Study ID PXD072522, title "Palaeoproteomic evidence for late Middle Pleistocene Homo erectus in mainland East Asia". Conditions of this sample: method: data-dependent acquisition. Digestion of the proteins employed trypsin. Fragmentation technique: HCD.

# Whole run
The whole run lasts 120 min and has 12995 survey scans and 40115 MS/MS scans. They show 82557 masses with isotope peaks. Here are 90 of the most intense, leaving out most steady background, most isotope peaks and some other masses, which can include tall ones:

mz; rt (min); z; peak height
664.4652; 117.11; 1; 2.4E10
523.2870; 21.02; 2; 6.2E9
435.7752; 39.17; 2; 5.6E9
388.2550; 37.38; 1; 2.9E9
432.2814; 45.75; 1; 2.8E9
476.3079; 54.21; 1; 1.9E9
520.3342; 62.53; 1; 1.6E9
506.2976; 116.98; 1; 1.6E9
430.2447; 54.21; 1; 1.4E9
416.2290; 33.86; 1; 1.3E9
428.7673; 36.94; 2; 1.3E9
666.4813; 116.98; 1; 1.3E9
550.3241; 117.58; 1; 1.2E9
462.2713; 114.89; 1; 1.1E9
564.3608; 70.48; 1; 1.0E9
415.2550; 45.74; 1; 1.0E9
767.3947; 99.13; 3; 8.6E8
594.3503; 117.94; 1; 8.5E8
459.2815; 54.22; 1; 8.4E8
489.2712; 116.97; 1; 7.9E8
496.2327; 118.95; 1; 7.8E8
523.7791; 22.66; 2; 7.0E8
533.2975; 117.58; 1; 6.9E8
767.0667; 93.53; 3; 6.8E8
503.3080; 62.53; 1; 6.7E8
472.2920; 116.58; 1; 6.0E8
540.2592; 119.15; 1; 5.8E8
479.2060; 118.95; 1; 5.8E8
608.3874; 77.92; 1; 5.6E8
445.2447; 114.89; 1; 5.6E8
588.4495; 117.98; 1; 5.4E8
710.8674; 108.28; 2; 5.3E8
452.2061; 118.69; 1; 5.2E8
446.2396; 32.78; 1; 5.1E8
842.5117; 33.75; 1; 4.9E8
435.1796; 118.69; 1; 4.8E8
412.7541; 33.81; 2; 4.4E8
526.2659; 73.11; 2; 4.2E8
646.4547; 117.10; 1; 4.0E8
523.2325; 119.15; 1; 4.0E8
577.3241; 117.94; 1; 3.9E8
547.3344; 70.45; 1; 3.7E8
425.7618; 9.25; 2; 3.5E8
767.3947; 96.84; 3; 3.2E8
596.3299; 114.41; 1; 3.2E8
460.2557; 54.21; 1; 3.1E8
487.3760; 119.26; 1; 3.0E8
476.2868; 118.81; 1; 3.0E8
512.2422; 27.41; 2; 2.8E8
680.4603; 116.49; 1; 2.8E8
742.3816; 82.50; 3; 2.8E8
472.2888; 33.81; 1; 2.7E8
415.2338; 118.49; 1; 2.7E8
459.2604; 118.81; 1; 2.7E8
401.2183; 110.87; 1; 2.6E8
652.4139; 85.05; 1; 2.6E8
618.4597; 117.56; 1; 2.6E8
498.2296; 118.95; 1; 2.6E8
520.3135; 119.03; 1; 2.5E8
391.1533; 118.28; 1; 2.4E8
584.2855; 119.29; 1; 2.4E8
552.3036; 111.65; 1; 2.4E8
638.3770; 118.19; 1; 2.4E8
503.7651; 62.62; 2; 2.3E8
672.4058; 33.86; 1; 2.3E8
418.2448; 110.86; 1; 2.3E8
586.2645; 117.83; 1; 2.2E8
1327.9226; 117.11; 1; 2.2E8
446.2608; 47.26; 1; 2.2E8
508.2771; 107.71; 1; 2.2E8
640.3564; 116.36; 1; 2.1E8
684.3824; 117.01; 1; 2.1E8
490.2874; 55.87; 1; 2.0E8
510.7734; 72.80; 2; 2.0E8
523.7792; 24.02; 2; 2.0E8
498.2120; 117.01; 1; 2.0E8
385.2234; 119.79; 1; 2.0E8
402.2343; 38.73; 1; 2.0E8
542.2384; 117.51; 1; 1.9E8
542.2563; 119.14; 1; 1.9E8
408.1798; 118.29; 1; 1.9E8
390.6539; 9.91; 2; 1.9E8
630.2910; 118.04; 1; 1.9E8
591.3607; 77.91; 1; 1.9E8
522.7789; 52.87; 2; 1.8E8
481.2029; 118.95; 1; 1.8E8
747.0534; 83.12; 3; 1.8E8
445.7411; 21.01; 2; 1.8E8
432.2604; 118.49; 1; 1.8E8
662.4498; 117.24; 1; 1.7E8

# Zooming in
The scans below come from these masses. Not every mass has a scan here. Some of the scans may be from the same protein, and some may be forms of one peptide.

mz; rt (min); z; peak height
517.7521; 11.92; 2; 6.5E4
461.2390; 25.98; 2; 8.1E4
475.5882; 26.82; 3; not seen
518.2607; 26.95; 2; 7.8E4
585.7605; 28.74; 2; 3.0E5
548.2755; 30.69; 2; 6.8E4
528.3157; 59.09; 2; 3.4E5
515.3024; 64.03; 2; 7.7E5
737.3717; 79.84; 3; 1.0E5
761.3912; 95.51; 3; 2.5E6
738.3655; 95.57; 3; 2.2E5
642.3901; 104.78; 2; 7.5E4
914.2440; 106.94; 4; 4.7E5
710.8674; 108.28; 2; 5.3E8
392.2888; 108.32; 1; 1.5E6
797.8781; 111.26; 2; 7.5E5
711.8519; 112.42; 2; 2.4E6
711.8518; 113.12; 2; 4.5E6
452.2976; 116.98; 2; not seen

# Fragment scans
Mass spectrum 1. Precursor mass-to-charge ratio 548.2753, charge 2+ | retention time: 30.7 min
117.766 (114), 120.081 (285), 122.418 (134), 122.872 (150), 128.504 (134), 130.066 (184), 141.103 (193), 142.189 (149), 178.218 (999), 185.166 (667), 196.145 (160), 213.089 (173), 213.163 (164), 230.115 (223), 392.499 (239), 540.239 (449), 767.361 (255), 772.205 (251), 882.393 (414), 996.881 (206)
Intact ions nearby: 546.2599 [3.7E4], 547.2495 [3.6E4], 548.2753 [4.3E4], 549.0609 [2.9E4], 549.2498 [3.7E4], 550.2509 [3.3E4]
Suggested sequence: LVDMM[Oxidation]ERGK selected as M+1 (20%); LVDM[Oxidation]MERGK selected as M+1 (15%); something unlisted (65%)
The fragments leave the site open.
From: ATP-dependent RNA helicase DDX3X (DDX3X, O00571, Homo sapiens) (or a close relative), if the peptide is right
Matched peaks under the best match:
185.166,a2
213.163,b2
767.361,y6
882.393,y7

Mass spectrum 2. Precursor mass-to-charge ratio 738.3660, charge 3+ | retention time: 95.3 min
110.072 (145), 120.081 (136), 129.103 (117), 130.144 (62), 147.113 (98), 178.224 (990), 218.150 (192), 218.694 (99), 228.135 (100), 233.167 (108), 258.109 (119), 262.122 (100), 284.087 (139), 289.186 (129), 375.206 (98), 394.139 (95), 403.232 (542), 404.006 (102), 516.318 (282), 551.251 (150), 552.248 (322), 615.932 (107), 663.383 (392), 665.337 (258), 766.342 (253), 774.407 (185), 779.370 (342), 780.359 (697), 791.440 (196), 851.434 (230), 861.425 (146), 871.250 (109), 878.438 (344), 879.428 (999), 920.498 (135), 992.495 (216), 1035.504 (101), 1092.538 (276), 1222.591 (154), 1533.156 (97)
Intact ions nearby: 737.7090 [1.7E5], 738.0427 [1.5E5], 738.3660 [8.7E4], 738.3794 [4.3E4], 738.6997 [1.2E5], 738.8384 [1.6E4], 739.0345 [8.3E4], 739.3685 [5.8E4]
Suggested sequence: LGEHN[Deamidated]IDVLEGN[Deamidated]EQFINAAK (90%)
From: Trypsin (P00761, Sus scrofa), a common contaminant
Matched peaks:
110.072,Imm-H
120.081,Imm-F
129.103,y1-H2O
147.113,y1
218.150,y2
228.135,internal IN
258.109,internal EQ
289.186,y3
375.206,internal FIN
403.232,y4
516.318,y5
552.248,b5
663.383,y6
665.337,b6
774.407,y7-NH3
780.359,b7
791.440,y7
851.434,a8
861.425,b8-H2O
879.428,b8
920.498,y8
992.495,b9
1035.504,y9
1092.538,y10

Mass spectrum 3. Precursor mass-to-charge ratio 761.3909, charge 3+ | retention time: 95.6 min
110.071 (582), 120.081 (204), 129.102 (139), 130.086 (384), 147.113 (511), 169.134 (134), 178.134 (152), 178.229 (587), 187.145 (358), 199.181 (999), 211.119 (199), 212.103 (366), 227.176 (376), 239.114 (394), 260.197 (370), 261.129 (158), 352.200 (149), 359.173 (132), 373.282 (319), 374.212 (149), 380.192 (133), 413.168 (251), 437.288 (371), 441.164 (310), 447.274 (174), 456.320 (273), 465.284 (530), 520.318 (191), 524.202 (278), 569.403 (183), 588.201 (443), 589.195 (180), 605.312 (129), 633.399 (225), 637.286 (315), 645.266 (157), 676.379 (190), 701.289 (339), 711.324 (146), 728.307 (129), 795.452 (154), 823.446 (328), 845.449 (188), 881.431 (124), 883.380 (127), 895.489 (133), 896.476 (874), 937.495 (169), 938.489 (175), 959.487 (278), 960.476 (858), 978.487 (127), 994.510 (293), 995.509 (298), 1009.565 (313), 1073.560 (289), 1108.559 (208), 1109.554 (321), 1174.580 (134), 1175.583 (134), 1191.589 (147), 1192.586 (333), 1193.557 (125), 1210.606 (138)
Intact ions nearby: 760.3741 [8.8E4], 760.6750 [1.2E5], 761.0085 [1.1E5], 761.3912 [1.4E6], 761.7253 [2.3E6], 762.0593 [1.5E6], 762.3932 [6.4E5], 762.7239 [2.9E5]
Suggested sequence: IITHPNFNGNTLDN[Ammonia-loss]DIM[Oxidation]LIK (75%); something unlisted (25%)
From: Trypsin (P00761, Sus scrofa), a common contaminant, if the peptide is right
Matched peaks:
110.071,Imm-H
120.081,Imm-F
129.102,y1-H2O
130.086,y1-NH3
147.113,y1
187.145,y3++
199.181,a2
211.119,internal TH-CO
212.103,internal PN
227.176,b2
239.114,internal TH
260.197,y2
261.129,internal IM[Oxidation]
352.200,internal ITH
359.173,internal PNF
373.282,y3
374.212,internal IM[Oxidation]L
437.288,a4
441.164,internal LDN[Ammonia-loss]D
447.274,b4-H2O
456.320,y4-CH4SO
465.284,b4
520.318,y4
569.403,y5-CH4SO
605.312,b11++
633.399,y5
676.379,b6
795.452,a7
823.446,b7
845.449,y7
896.476,y8-CH4SO
937.495,b8
960.476,y8
994.510,b9
995.509,b9 13C
1009.565,y9-CH4SO
1073.560,y9
1108.559,b10
1191.589,b11-H2O
1192.586,b11-NH3

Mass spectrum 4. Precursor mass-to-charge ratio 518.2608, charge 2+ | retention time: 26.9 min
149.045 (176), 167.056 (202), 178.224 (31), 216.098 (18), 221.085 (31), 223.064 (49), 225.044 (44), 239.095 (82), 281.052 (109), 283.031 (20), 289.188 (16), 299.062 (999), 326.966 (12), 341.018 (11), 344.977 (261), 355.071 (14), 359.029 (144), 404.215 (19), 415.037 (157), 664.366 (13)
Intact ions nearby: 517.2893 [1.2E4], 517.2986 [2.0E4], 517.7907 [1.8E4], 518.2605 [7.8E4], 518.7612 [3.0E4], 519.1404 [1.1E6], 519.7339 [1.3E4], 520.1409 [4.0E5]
Suggested sequence: GGEQFIDAAK (85%); something unlisted (15%)
From: trypsin (A0A7N5KFA4, Ailuropoda melanoleuca)
Matched peaks:
216.098,a3
289.188,y3
404.215,y4
664.366,y6

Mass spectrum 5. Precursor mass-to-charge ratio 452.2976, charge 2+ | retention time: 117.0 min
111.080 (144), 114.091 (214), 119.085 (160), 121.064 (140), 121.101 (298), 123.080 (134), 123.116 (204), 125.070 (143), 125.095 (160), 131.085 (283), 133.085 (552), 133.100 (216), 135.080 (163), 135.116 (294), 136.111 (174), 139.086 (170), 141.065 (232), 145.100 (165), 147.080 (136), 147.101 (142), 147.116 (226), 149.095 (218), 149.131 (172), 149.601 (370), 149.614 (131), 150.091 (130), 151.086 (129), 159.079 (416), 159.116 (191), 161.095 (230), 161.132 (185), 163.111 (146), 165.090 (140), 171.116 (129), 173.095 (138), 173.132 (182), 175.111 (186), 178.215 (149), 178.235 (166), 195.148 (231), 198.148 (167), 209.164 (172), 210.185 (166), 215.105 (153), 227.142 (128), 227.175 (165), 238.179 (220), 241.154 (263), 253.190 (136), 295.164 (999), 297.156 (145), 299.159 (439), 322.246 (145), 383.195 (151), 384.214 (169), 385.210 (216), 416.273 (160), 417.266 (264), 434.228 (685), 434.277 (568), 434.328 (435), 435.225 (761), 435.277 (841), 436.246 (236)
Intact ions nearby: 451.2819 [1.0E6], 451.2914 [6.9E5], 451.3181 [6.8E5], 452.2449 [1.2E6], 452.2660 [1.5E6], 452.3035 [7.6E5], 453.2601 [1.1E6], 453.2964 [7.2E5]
Suggested sequence: no confident match

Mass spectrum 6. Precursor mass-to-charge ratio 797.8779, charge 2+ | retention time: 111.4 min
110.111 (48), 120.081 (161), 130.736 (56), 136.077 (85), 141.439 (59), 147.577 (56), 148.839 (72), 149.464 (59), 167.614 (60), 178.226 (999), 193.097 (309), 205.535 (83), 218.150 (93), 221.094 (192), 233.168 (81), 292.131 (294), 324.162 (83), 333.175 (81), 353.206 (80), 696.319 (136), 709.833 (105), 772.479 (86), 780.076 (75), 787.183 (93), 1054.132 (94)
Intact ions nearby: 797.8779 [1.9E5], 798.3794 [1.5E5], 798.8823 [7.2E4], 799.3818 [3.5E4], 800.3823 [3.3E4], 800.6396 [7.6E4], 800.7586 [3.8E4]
Suggested sequence: GYAFIEFASFEDAK (90%)
From: Nucleolin (NCL, P19338, Homo sapiens)
Matched peaks:
120.081,Imm-F
136.077,Imm-Y
193.097,a2
218.150,y2
221.094,b2
292.131,b3
333.175,y3
696.319,y6

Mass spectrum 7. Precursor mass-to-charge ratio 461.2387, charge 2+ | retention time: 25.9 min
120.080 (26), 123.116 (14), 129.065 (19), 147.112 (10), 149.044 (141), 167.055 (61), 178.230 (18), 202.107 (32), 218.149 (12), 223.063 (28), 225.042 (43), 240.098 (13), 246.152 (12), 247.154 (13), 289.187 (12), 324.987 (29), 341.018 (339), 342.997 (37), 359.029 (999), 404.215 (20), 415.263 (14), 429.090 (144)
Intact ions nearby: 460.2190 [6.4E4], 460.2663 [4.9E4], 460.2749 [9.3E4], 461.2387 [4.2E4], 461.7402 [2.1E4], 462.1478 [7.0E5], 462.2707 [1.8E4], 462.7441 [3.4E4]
Suggested sequence: EQFIDAAK (85%); something unlisted (15%)
From: trypsin (A0A7N5KFA4, Ailuropoda melanoleuca)
Matched peaks:
120.080,Imm-F
147.112,y1
218.149,y2
240.098,b2-H2O
289.187,y3
404.215,y4

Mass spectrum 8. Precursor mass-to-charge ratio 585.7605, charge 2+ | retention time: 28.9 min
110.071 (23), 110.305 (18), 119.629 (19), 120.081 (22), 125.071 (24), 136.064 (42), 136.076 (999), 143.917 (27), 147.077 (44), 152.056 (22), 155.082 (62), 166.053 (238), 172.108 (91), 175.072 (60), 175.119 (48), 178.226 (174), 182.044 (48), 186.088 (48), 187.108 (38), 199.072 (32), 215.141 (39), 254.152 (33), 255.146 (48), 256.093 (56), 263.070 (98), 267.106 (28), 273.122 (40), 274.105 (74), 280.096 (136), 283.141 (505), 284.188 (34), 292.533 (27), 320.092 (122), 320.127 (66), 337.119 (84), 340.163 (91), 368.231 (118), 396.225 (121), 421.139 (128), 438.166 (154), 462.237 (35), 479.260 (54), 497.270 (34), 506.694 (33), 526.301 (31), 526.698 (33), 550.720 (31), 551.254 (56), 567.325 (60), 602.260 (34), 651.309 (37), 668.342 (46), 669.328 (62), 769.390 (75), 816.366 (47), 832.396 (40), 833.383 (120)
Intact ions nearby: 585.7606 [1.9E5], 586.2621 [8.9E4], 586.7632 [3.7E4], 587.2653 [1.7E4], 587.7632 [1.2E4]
Suggested sequence: SSYPGQITGNM[Oxidation] (99%)
From: Trypsin (P00761, Sus scrofa), a common contaminant
Matched peaks:
136.076,Imm-Y
147.077,a2
155.082,internal PG
166.053,y1
175.072,b2
186.088,internal GQ
215.141,internal IT
263.070,y2-NH3
273.122,y3-CH4SO
280.096,y2
283.141,internal PGQ
320.092,y3-NH3
320.127,b3-H2O
337.119,y3
396.225,internal PGQI
421.139,y4-NH3
438.166,y4
497.270,internal PGQIT
551.254,y5
602.260,b6-H2O
769.390,y8-CH4SO
833.383,y8

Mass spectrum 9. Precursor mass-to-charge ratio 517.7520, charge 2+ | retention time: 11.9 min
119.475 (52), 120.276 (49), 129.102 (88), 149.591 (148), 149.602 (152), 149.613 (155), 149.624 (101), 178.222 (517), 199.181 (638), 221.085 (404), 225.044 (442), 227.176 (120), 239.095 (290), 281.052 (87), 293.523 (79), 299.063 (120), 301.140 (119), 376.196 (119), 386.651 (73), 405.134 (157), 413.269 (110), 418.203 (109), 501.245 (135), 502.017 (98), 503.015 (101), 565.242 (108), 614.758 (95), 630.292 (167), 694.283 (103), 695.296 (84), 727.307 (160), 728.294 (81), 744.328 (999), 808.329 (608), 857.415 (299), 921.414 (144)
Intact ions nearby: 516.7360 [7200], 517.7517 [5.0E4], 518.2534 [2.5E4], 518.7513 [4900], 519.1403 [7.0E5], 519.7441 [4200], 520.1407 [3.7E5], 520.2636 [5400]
Suggested sequence: ILNEM[Oxidation]RDQ (99%)
From: Keratin, type I cytoskeletal 14 (KRT14, P02533, Homo sapiens) (or a close relative)
Matched peaks:
199.181,a2
227.176,b2
418.203,y3
501.245,y4-CH4SO
565.242,y4
694.283,y5
744.328,y6-CH4SO
808.329,y6
857.415,y7-CH4SO
921.414,y7

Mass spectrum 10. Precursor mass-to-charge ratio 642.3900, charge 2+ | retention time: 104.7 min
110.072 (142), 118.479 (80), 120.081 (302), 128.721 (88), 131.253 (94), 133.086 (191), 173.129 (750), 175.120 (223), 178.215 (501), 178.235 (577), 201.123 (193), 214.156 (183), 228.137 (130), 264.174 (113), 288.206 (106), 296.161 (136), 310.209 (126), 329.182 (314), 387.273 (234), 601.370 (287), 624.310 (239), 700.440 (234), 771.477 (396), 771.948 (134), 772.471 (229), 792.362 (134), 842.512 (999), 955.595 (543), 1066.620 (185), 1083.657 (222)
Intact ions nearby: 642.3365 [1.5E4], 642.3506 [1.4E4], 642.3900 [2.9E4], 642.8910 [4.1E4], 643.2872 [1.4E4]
Suggested sequence: TVQIAAVVDVIR (99%)
From: Prolactin-inducible protein (PIP, P12273, Homo sapiens)
Matched peaks:
173.129,a2
175.120,y1
201.123,b2
228.137,internal VQ
288.206,y2
329.182,b3
387.273,y3
601.370,y5
700.440,y6
771.477,y7
842.512,y8
955.595,y9
1066.620,y10-NH3
1083.657,y10

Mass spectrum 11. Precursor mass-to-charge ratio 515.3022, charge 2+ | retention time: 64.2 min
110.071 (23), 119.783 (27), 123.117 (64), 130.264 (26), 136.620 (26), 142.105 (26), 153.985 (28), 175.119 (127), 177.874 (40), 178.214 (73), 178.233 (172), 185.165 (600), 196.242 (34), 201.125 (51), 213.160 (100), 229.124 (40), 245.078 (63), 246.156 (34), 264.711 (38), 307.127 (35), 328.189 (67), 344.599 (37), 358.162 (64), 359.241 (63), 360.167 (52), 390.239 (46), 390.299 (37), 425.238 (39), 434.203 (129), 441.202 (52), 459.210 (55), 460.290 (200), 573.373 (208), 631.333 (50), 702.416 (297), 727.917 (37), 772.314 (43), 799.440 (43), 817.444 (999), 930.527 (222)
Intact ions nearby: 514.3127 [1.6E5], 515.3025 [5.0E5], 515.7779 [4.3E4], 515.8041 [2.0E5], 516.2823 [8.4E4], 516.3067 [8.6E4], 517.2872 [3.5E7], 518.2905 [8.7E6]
Suggested sequence: VLDELTLAR (99%)
From: Keratin, type I cytoskeletal 14 (KRT14, P02533, Homo sapiens) (or a close relative)
Matched peaks:
175.119,y1
185.165,a2
213.160,b2
245.078,internal DE
246.156,y2
328.189,b3
358.162,internal LDE
359.241,y3
459.210,internal DELT
460.290,y4
573.373,y5
702.416,y6
817.444,y7
930.527,y8

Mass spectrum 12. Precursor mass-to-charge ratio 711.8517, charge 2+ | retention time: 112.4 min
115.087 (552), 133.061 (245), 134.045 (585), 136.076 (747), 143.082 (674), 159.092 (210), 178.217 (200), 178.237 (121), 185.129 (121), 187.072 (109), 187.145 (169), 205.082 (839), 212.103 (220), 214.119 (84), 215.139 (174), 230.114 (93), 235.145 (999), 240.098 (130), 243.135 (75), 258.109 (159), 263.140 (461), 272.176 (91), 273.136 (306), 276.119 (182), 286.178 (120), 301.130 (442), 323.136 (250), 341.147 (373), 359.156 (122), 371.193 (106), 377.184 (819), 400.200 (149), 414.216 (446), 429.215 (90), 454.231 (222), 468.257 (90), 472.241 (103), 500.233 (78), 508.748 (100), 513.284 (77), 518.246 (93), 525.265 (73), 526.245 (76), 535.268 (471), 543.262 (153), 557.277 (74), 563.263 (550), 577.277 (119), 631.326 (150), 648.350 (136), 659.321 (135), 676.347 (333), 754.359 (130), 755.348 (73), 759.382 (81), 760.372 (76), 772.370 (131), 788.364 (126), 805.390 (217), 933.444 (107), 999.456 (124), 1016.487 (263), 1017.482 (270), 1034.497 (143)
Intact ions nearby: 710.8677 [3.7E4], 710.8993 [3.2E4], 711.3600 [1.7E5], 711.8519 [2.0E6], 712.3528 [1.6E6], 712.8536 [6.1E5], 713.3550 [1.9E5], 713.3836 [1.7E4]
Suggested sequence: YVNWIQ[Deamidated]QTIAAN[Deamidated] (98%)
From: Trypsin (P00761, Sus scrofa), a common contaminant
Matched peaks:
115.087,internal AA-CO
134.045,y1
136.076,Imm-Y
143.082,internal AA
159.092,Imm-W
185.129,internal IA
187.072,y2-H2O
187.145,internal TI-CO
205.082,y2
212.103,internal QT-H2O
214.119,internal VN
215.139,internal TI
230.114,internal QT
235.145,a2
243.135,internal IQ[Deamidated]
258.109,y3-H2O
263.140,b2
273.136,internal NW-CO
276.119,y3
286.178,internal TIA
301.130,internal NW
341.147,internal Q[Deamidated]QT-H2O
359.156,internal Q[Deamidated]QT
371.193,y4-H2O
377.184,b3
400.200,internal VNW
414.216,internal NWI
429.215,internal WIQ[Deamidated]
472.241,y5-H2O
513.284,internal VNWI
535.268,a4
557.277,internal WIQ[Deamidated]Q
563.263,b4
648.350,a5
659.321,b5-NH3
676.347,b5
788.364,b6-NH3
805.390,b6
933.444,b7
1016.487,b8-H2O
1017.482,b8-H2O 13C
1034.497,b8

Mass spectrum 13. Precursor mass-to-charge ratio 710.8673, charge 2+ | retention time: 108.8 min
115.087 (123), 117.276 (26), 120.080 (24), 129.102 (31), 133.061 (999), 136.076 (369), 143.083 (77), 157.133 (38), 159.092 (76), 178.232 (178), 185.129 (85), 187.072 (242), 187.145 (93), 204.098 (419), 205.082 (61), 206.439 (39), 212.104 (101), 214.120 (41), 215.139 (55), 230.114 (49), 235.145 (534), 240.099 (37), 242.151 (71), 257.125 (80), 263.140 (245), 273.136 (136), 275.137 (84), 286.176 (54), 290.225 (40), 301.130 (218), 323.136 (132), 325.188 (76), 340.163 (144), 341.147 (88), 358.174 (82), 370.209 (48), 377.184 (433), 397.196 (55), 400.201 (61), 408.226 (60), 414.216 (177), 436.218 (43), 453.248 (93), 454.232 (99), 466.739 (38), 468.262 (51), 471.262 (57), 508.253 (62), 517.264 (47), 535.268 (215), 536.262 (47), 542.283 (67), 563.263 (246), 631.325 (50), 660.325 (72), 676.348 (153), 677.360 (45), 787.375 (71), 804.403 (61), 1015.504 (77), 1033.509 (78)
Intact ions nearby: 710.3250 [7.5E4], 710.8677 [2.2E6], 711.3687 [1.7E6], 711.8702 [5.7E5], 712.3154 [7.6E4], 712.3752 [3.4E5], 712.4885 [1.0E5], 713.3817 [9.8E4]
Compared with scan 12, the neutral mass is about 1.97 Da lighter. The peaks in common include scan 12's b2, b3, b4 and b5.
Suggested sequence: YVNWIQQTIAAN (99%)
From: Trypsin (P00761, Sus scrofa), a common contaminant
Matched peaks:
115.087,internal AA-CO
133.061,y1
136.076,Imm-Y
143.083,internal AA
157.133,internal IA-CO
159.092,Imm-W
185.129,internal IA
187.072,y2-NH3
187.145,internal TI-CO
204.098,y2
212.104,internal QT-H2O
214.120,internal VN
215.139,internal TI
230.114,internal QT
235.145,a2
242.151,internal IQ
257.125,y3-H2O
263.140,b2
273.136,internal NW-CO
275.137,y3
286.176,internal TIA
301.130,internal NW
340.163,internal QQT-H2O
358.174,internal QQT
370.209,y4-H2O
377.184,b3
400.201,internal VNW
414.216,internal NWI
471.262,y5-H2O
535.268,a4
563.263,b4
676.348,b5
787.375,b6-NH3
804.403,b6
1015.504,b8-H2O
1033.509,b8

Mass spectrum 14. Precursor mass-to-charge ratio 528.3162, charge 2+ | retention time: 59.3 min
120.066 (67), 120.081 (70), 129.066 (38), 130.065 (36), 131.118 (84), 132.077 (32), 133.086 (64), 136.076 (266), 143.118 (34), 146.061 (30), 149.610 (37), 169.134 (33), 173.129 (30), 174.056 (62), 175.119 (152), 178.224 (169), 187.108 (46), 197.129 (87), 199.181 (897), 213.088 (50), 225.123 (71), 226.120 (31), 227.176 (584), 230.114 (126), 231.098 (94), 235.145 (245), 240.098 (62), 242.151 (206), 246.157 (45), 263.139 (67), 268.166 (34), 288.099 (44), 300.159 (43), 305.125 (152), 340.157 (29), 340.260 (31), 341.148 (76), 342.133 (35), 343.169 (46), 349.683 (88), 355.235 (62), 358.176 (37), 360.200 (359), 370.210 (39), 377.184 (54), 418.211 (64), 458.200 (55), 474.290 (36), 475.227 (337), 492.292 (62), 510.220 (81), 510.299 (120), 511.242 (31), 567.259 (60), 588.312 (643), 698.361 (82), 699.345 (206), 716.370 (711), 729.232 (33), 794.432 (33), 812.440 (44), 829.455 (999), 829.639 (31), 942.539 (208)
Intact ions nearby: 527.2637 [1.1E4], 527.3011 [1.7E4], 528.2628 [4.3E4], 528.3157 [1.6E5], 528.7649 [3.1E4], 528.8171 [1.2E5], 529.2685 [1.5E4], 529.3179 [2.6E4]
Suggested sequence: ILLQIDNAR (75%); LILQIDNAR (15%); LLLQIDNAR (10%)
The sequence fits with Ile and with Leu.
From: Keratin, type I cytoskeletal 10 (KRT10, P13645, Homo sapiens) (or a close relative)
Matched peaks under the best match:
175.119,y1
199.181,a2
227.176,b2
242.151,internal LQ
246.157,y2
340.260,b3
349.683,y6-H2O++
355.235,internal LLQ
360.200,y3
458.200,y4-NH3
475.227,y4
588.312,y5
698.361,y6-H2O
699.345,y6-NH3
716.370,y6
829.455,y7
942.539,y8

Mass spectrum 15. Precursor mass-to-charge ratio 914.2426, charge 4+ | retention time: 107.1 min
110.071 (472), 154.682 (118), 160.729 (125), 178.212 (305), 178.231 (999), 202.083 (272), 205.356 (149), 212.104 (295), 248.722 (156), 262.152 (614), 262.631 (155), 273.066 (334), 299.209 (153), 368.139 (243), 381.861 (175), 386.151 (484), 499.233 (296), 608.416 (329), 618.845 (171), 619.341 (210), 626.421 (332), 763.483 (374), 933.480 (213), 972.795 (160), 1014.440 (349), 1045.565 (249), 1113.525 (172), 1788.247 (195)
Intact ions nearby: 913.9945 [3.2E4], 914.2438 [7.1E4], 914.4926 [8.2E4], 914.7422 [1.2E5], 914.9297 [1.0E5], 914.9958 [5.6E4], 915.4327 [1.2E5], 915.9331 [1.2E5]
Suggested sequence: unassigned

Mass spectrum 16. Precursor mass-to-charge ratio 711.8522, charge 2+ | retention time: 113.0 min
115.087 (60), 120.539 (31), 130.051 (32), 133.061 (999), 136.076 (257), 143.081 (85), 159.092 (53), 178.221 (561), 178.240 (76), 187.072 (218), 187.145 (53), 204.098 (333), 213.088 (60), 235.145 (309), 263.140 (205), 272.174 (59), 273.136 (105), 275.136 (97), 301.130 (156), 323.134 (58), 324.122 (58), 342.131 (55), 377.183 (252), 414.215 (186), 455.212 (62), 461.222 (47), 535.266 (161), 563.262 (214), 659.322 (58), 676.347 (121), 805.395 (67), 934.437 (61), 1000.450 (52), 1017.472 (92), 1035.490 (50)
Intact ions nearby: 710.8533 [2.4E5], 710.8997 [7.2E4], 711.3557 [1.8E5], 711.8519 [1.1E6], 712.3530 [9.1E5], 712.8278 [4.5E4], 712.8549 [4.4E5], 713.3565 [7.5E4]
The same precursor as scan 12. A modification may sit on another residue here, which would move the fragments between the two sites. Recurring here: scan 12's b2, b3, b4, b5 and b6.
Suggested sequence: YVNWIQ[Deamidated]Q[Deamidated]TIAAN (99%)
From: Trypsin (P00761, Sus scrofa), a common contaminant
Matched peaks:
115.087,internal AA-CO
133.061,y1
136.076,Imm-Y
143.081,internal AA
159.092,Imm-W
187.072,y2-NH3
204.098,y2
235.145,a2
263.140,b2
273.136,internal NW-CO
275.136,y3
301.130,internal NW
377.183,b3
414.215,internal NWI
535.266,a4
563.262,b4
659.322,b5-NH3
676.347,b5
805.395,b6
934.437,b7
1017.472,b8-H2O
1035.490,b8

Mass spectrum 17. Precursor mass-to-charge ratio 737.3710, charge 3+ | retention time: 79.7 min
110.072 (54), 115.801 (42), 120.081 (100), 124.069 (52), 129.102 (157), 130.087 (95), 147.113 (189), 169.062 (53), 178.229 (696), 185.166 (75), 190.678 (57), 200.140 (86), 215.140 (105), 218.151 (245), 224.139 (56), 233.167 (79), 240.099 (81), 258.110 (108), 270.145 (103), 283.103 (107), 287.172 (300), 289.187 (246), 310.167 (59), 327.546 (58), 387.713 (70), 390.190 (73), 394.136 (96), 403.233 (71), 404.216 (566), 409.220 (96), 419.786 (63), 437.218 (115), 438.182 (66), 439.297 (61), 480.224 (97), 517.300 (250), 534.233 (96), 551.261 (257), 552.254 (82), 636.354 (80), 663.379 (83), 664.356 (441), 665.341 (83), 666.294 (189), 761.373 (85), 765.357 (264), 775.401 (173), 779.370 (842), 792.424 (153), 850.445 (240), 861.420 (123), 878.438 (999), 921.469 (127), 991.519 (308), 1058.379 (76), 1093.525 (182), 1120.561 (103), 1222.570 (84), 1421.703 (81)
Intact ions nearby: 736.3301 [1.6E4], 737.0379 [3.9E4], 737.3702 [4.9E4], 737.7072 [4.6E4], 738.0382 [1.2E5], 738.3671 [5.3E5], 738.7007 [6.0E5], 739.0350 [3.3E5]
Suggested sequence: KN[Deamidated]GVQAM[Oxidation]VEFDSVQSAQRAK (25%); something unlisted (75%)
From: Heterogeneous nuclear ribonucleoprotein L (HNRNPL, P14866, Homo sapiens), if the peptide is right
Matched peaks:
120.081,Imm-F
129.102,y1-H2O
130.087,y1-NH3
147.113,y1
200.140,y2-H2O
218.151,y2
287.172,y5++
552.254,b10-H2O++

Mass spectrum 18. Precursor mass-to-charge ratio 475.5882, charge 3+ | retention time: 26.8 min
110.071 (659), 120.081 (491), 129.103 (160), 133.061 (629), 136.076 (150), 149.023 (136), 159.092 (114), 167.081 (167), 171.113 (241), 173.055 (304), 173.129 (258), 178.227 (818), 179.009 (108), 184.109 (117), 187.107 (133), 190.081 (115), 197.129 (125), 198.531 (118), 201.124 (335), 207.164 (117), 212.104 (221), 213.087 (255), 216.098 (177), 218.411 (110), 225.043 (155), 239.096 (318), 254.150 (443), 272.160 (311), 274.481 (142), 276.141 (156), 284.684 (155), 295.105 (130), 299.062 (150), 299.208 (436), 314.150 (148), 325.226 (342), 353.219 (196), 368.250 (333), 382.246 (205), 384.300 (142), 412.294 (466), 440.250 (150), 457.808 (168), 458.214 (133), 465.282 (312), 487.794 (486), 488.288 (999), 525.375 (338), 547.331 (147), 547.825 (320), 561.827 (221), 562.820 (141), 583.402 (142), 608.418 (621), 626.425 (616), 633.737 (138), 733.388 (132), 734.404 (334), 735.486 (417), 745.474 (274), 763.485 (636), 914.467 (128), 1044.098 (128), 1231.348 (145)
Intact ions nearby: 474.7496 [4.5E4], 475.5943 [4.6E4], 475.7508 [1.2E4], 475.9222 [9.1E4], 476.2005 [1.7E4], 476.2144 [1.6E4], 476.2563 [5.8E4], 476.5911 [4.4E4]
Suggested sequence: not identified

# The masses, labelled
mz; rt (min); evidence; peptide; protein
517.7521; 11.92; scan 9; ILNEM[Oxidation]RDQ; KRT14 (or a close relative)
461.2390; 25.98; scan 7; EQFIDAAK; trypsin (A0A7N5KFA4)
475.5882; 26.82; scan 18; unknown; -
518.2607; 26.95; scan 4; GGEQFIDAAK; trypsin (A0A7N5KFA4)
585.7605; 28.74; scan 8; SSYPGQITGNM[Oxidation]; Trypsin (P00761) of Sus scrofa, a contaminant
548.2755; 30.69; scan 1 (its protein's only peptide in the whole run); LVDMM[Oxidation]ERGK selected as M+1 (only a guess); DDX3X (or a close relative), if the peptide is right (rests on one peptide)
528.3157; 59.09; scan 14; ILLQIDNAR (I or L uncertain); KRT10 (or a close relative)
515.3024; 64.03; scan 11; VLDELTLAR; KRT14 (or a close relative)
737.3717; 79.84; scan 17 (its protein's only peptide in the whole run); KN[Deamidated]GVQAM[Oxidation]VEFDSVQSAQRAK (only a guess); HNRNPL, if the peptide is right (rests on one peptide)
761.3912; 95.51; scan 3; IITHPNFNGNTLDN[Ammonia-loss]DIM[Oxidation]LIK (uncertain); Trypsin (P00761) of Sus scrofa, a contaminant, if the peptide is right
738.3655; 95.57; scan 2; LGEHN[Deamidated]IDVLEGN[Deamidated]EQFINAAK; Trypsin (P00761) of Sus scrofa, a contaminant
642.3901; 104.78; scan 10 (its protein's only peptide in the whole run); TVQIAAVVDVIR; PIP (rests on one peptide)
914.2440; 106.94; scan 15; unknown; -
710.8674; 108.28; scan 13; YVNWIQQTIAAN; Trypsin (P00761) of Sus scrofa, a contaminant
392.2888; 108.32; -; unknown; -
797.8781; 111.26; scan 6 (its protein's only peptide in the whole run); GYAFIEFASFEDAK; NCL (rests on one peptide)
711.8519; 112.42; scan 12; YVNWIQ[Deamidated]QTIAAN[Deamidated]; Trypsin (P00761) of Sus scrofa, a contaminant
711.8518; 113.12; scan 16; YVNWIQ[Deamidated]Q[Deamidated]TIAAN; Trypsin (P00761) of Sus scrofa, a contaminant
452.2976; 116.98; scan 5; unknown; -

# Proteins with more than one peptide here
- Scans 2, 8, 12, 13 and 16: 3 peptides of Trypsin (P00761, Sus scrofa), a common contaminant. These scans cover residues 58-77, 158-168 and 220-231 of its 231 residues. Scan 3 may belong here too.
- Scans 4 and 7: 2 peptides of trypsin (A0A7N5KFA4, Ailuropoda melanoleuca). These scans cover residues 84-93 of its 247 residues.
- Scans 9 and 11: 2 peptides of Keratin, type I cytoskeletal 14 (KRT14, P02533, Homo sapiens). These scans cover residues 224-232 and 283-290 of its 472 residues. Each could also come from a close relative.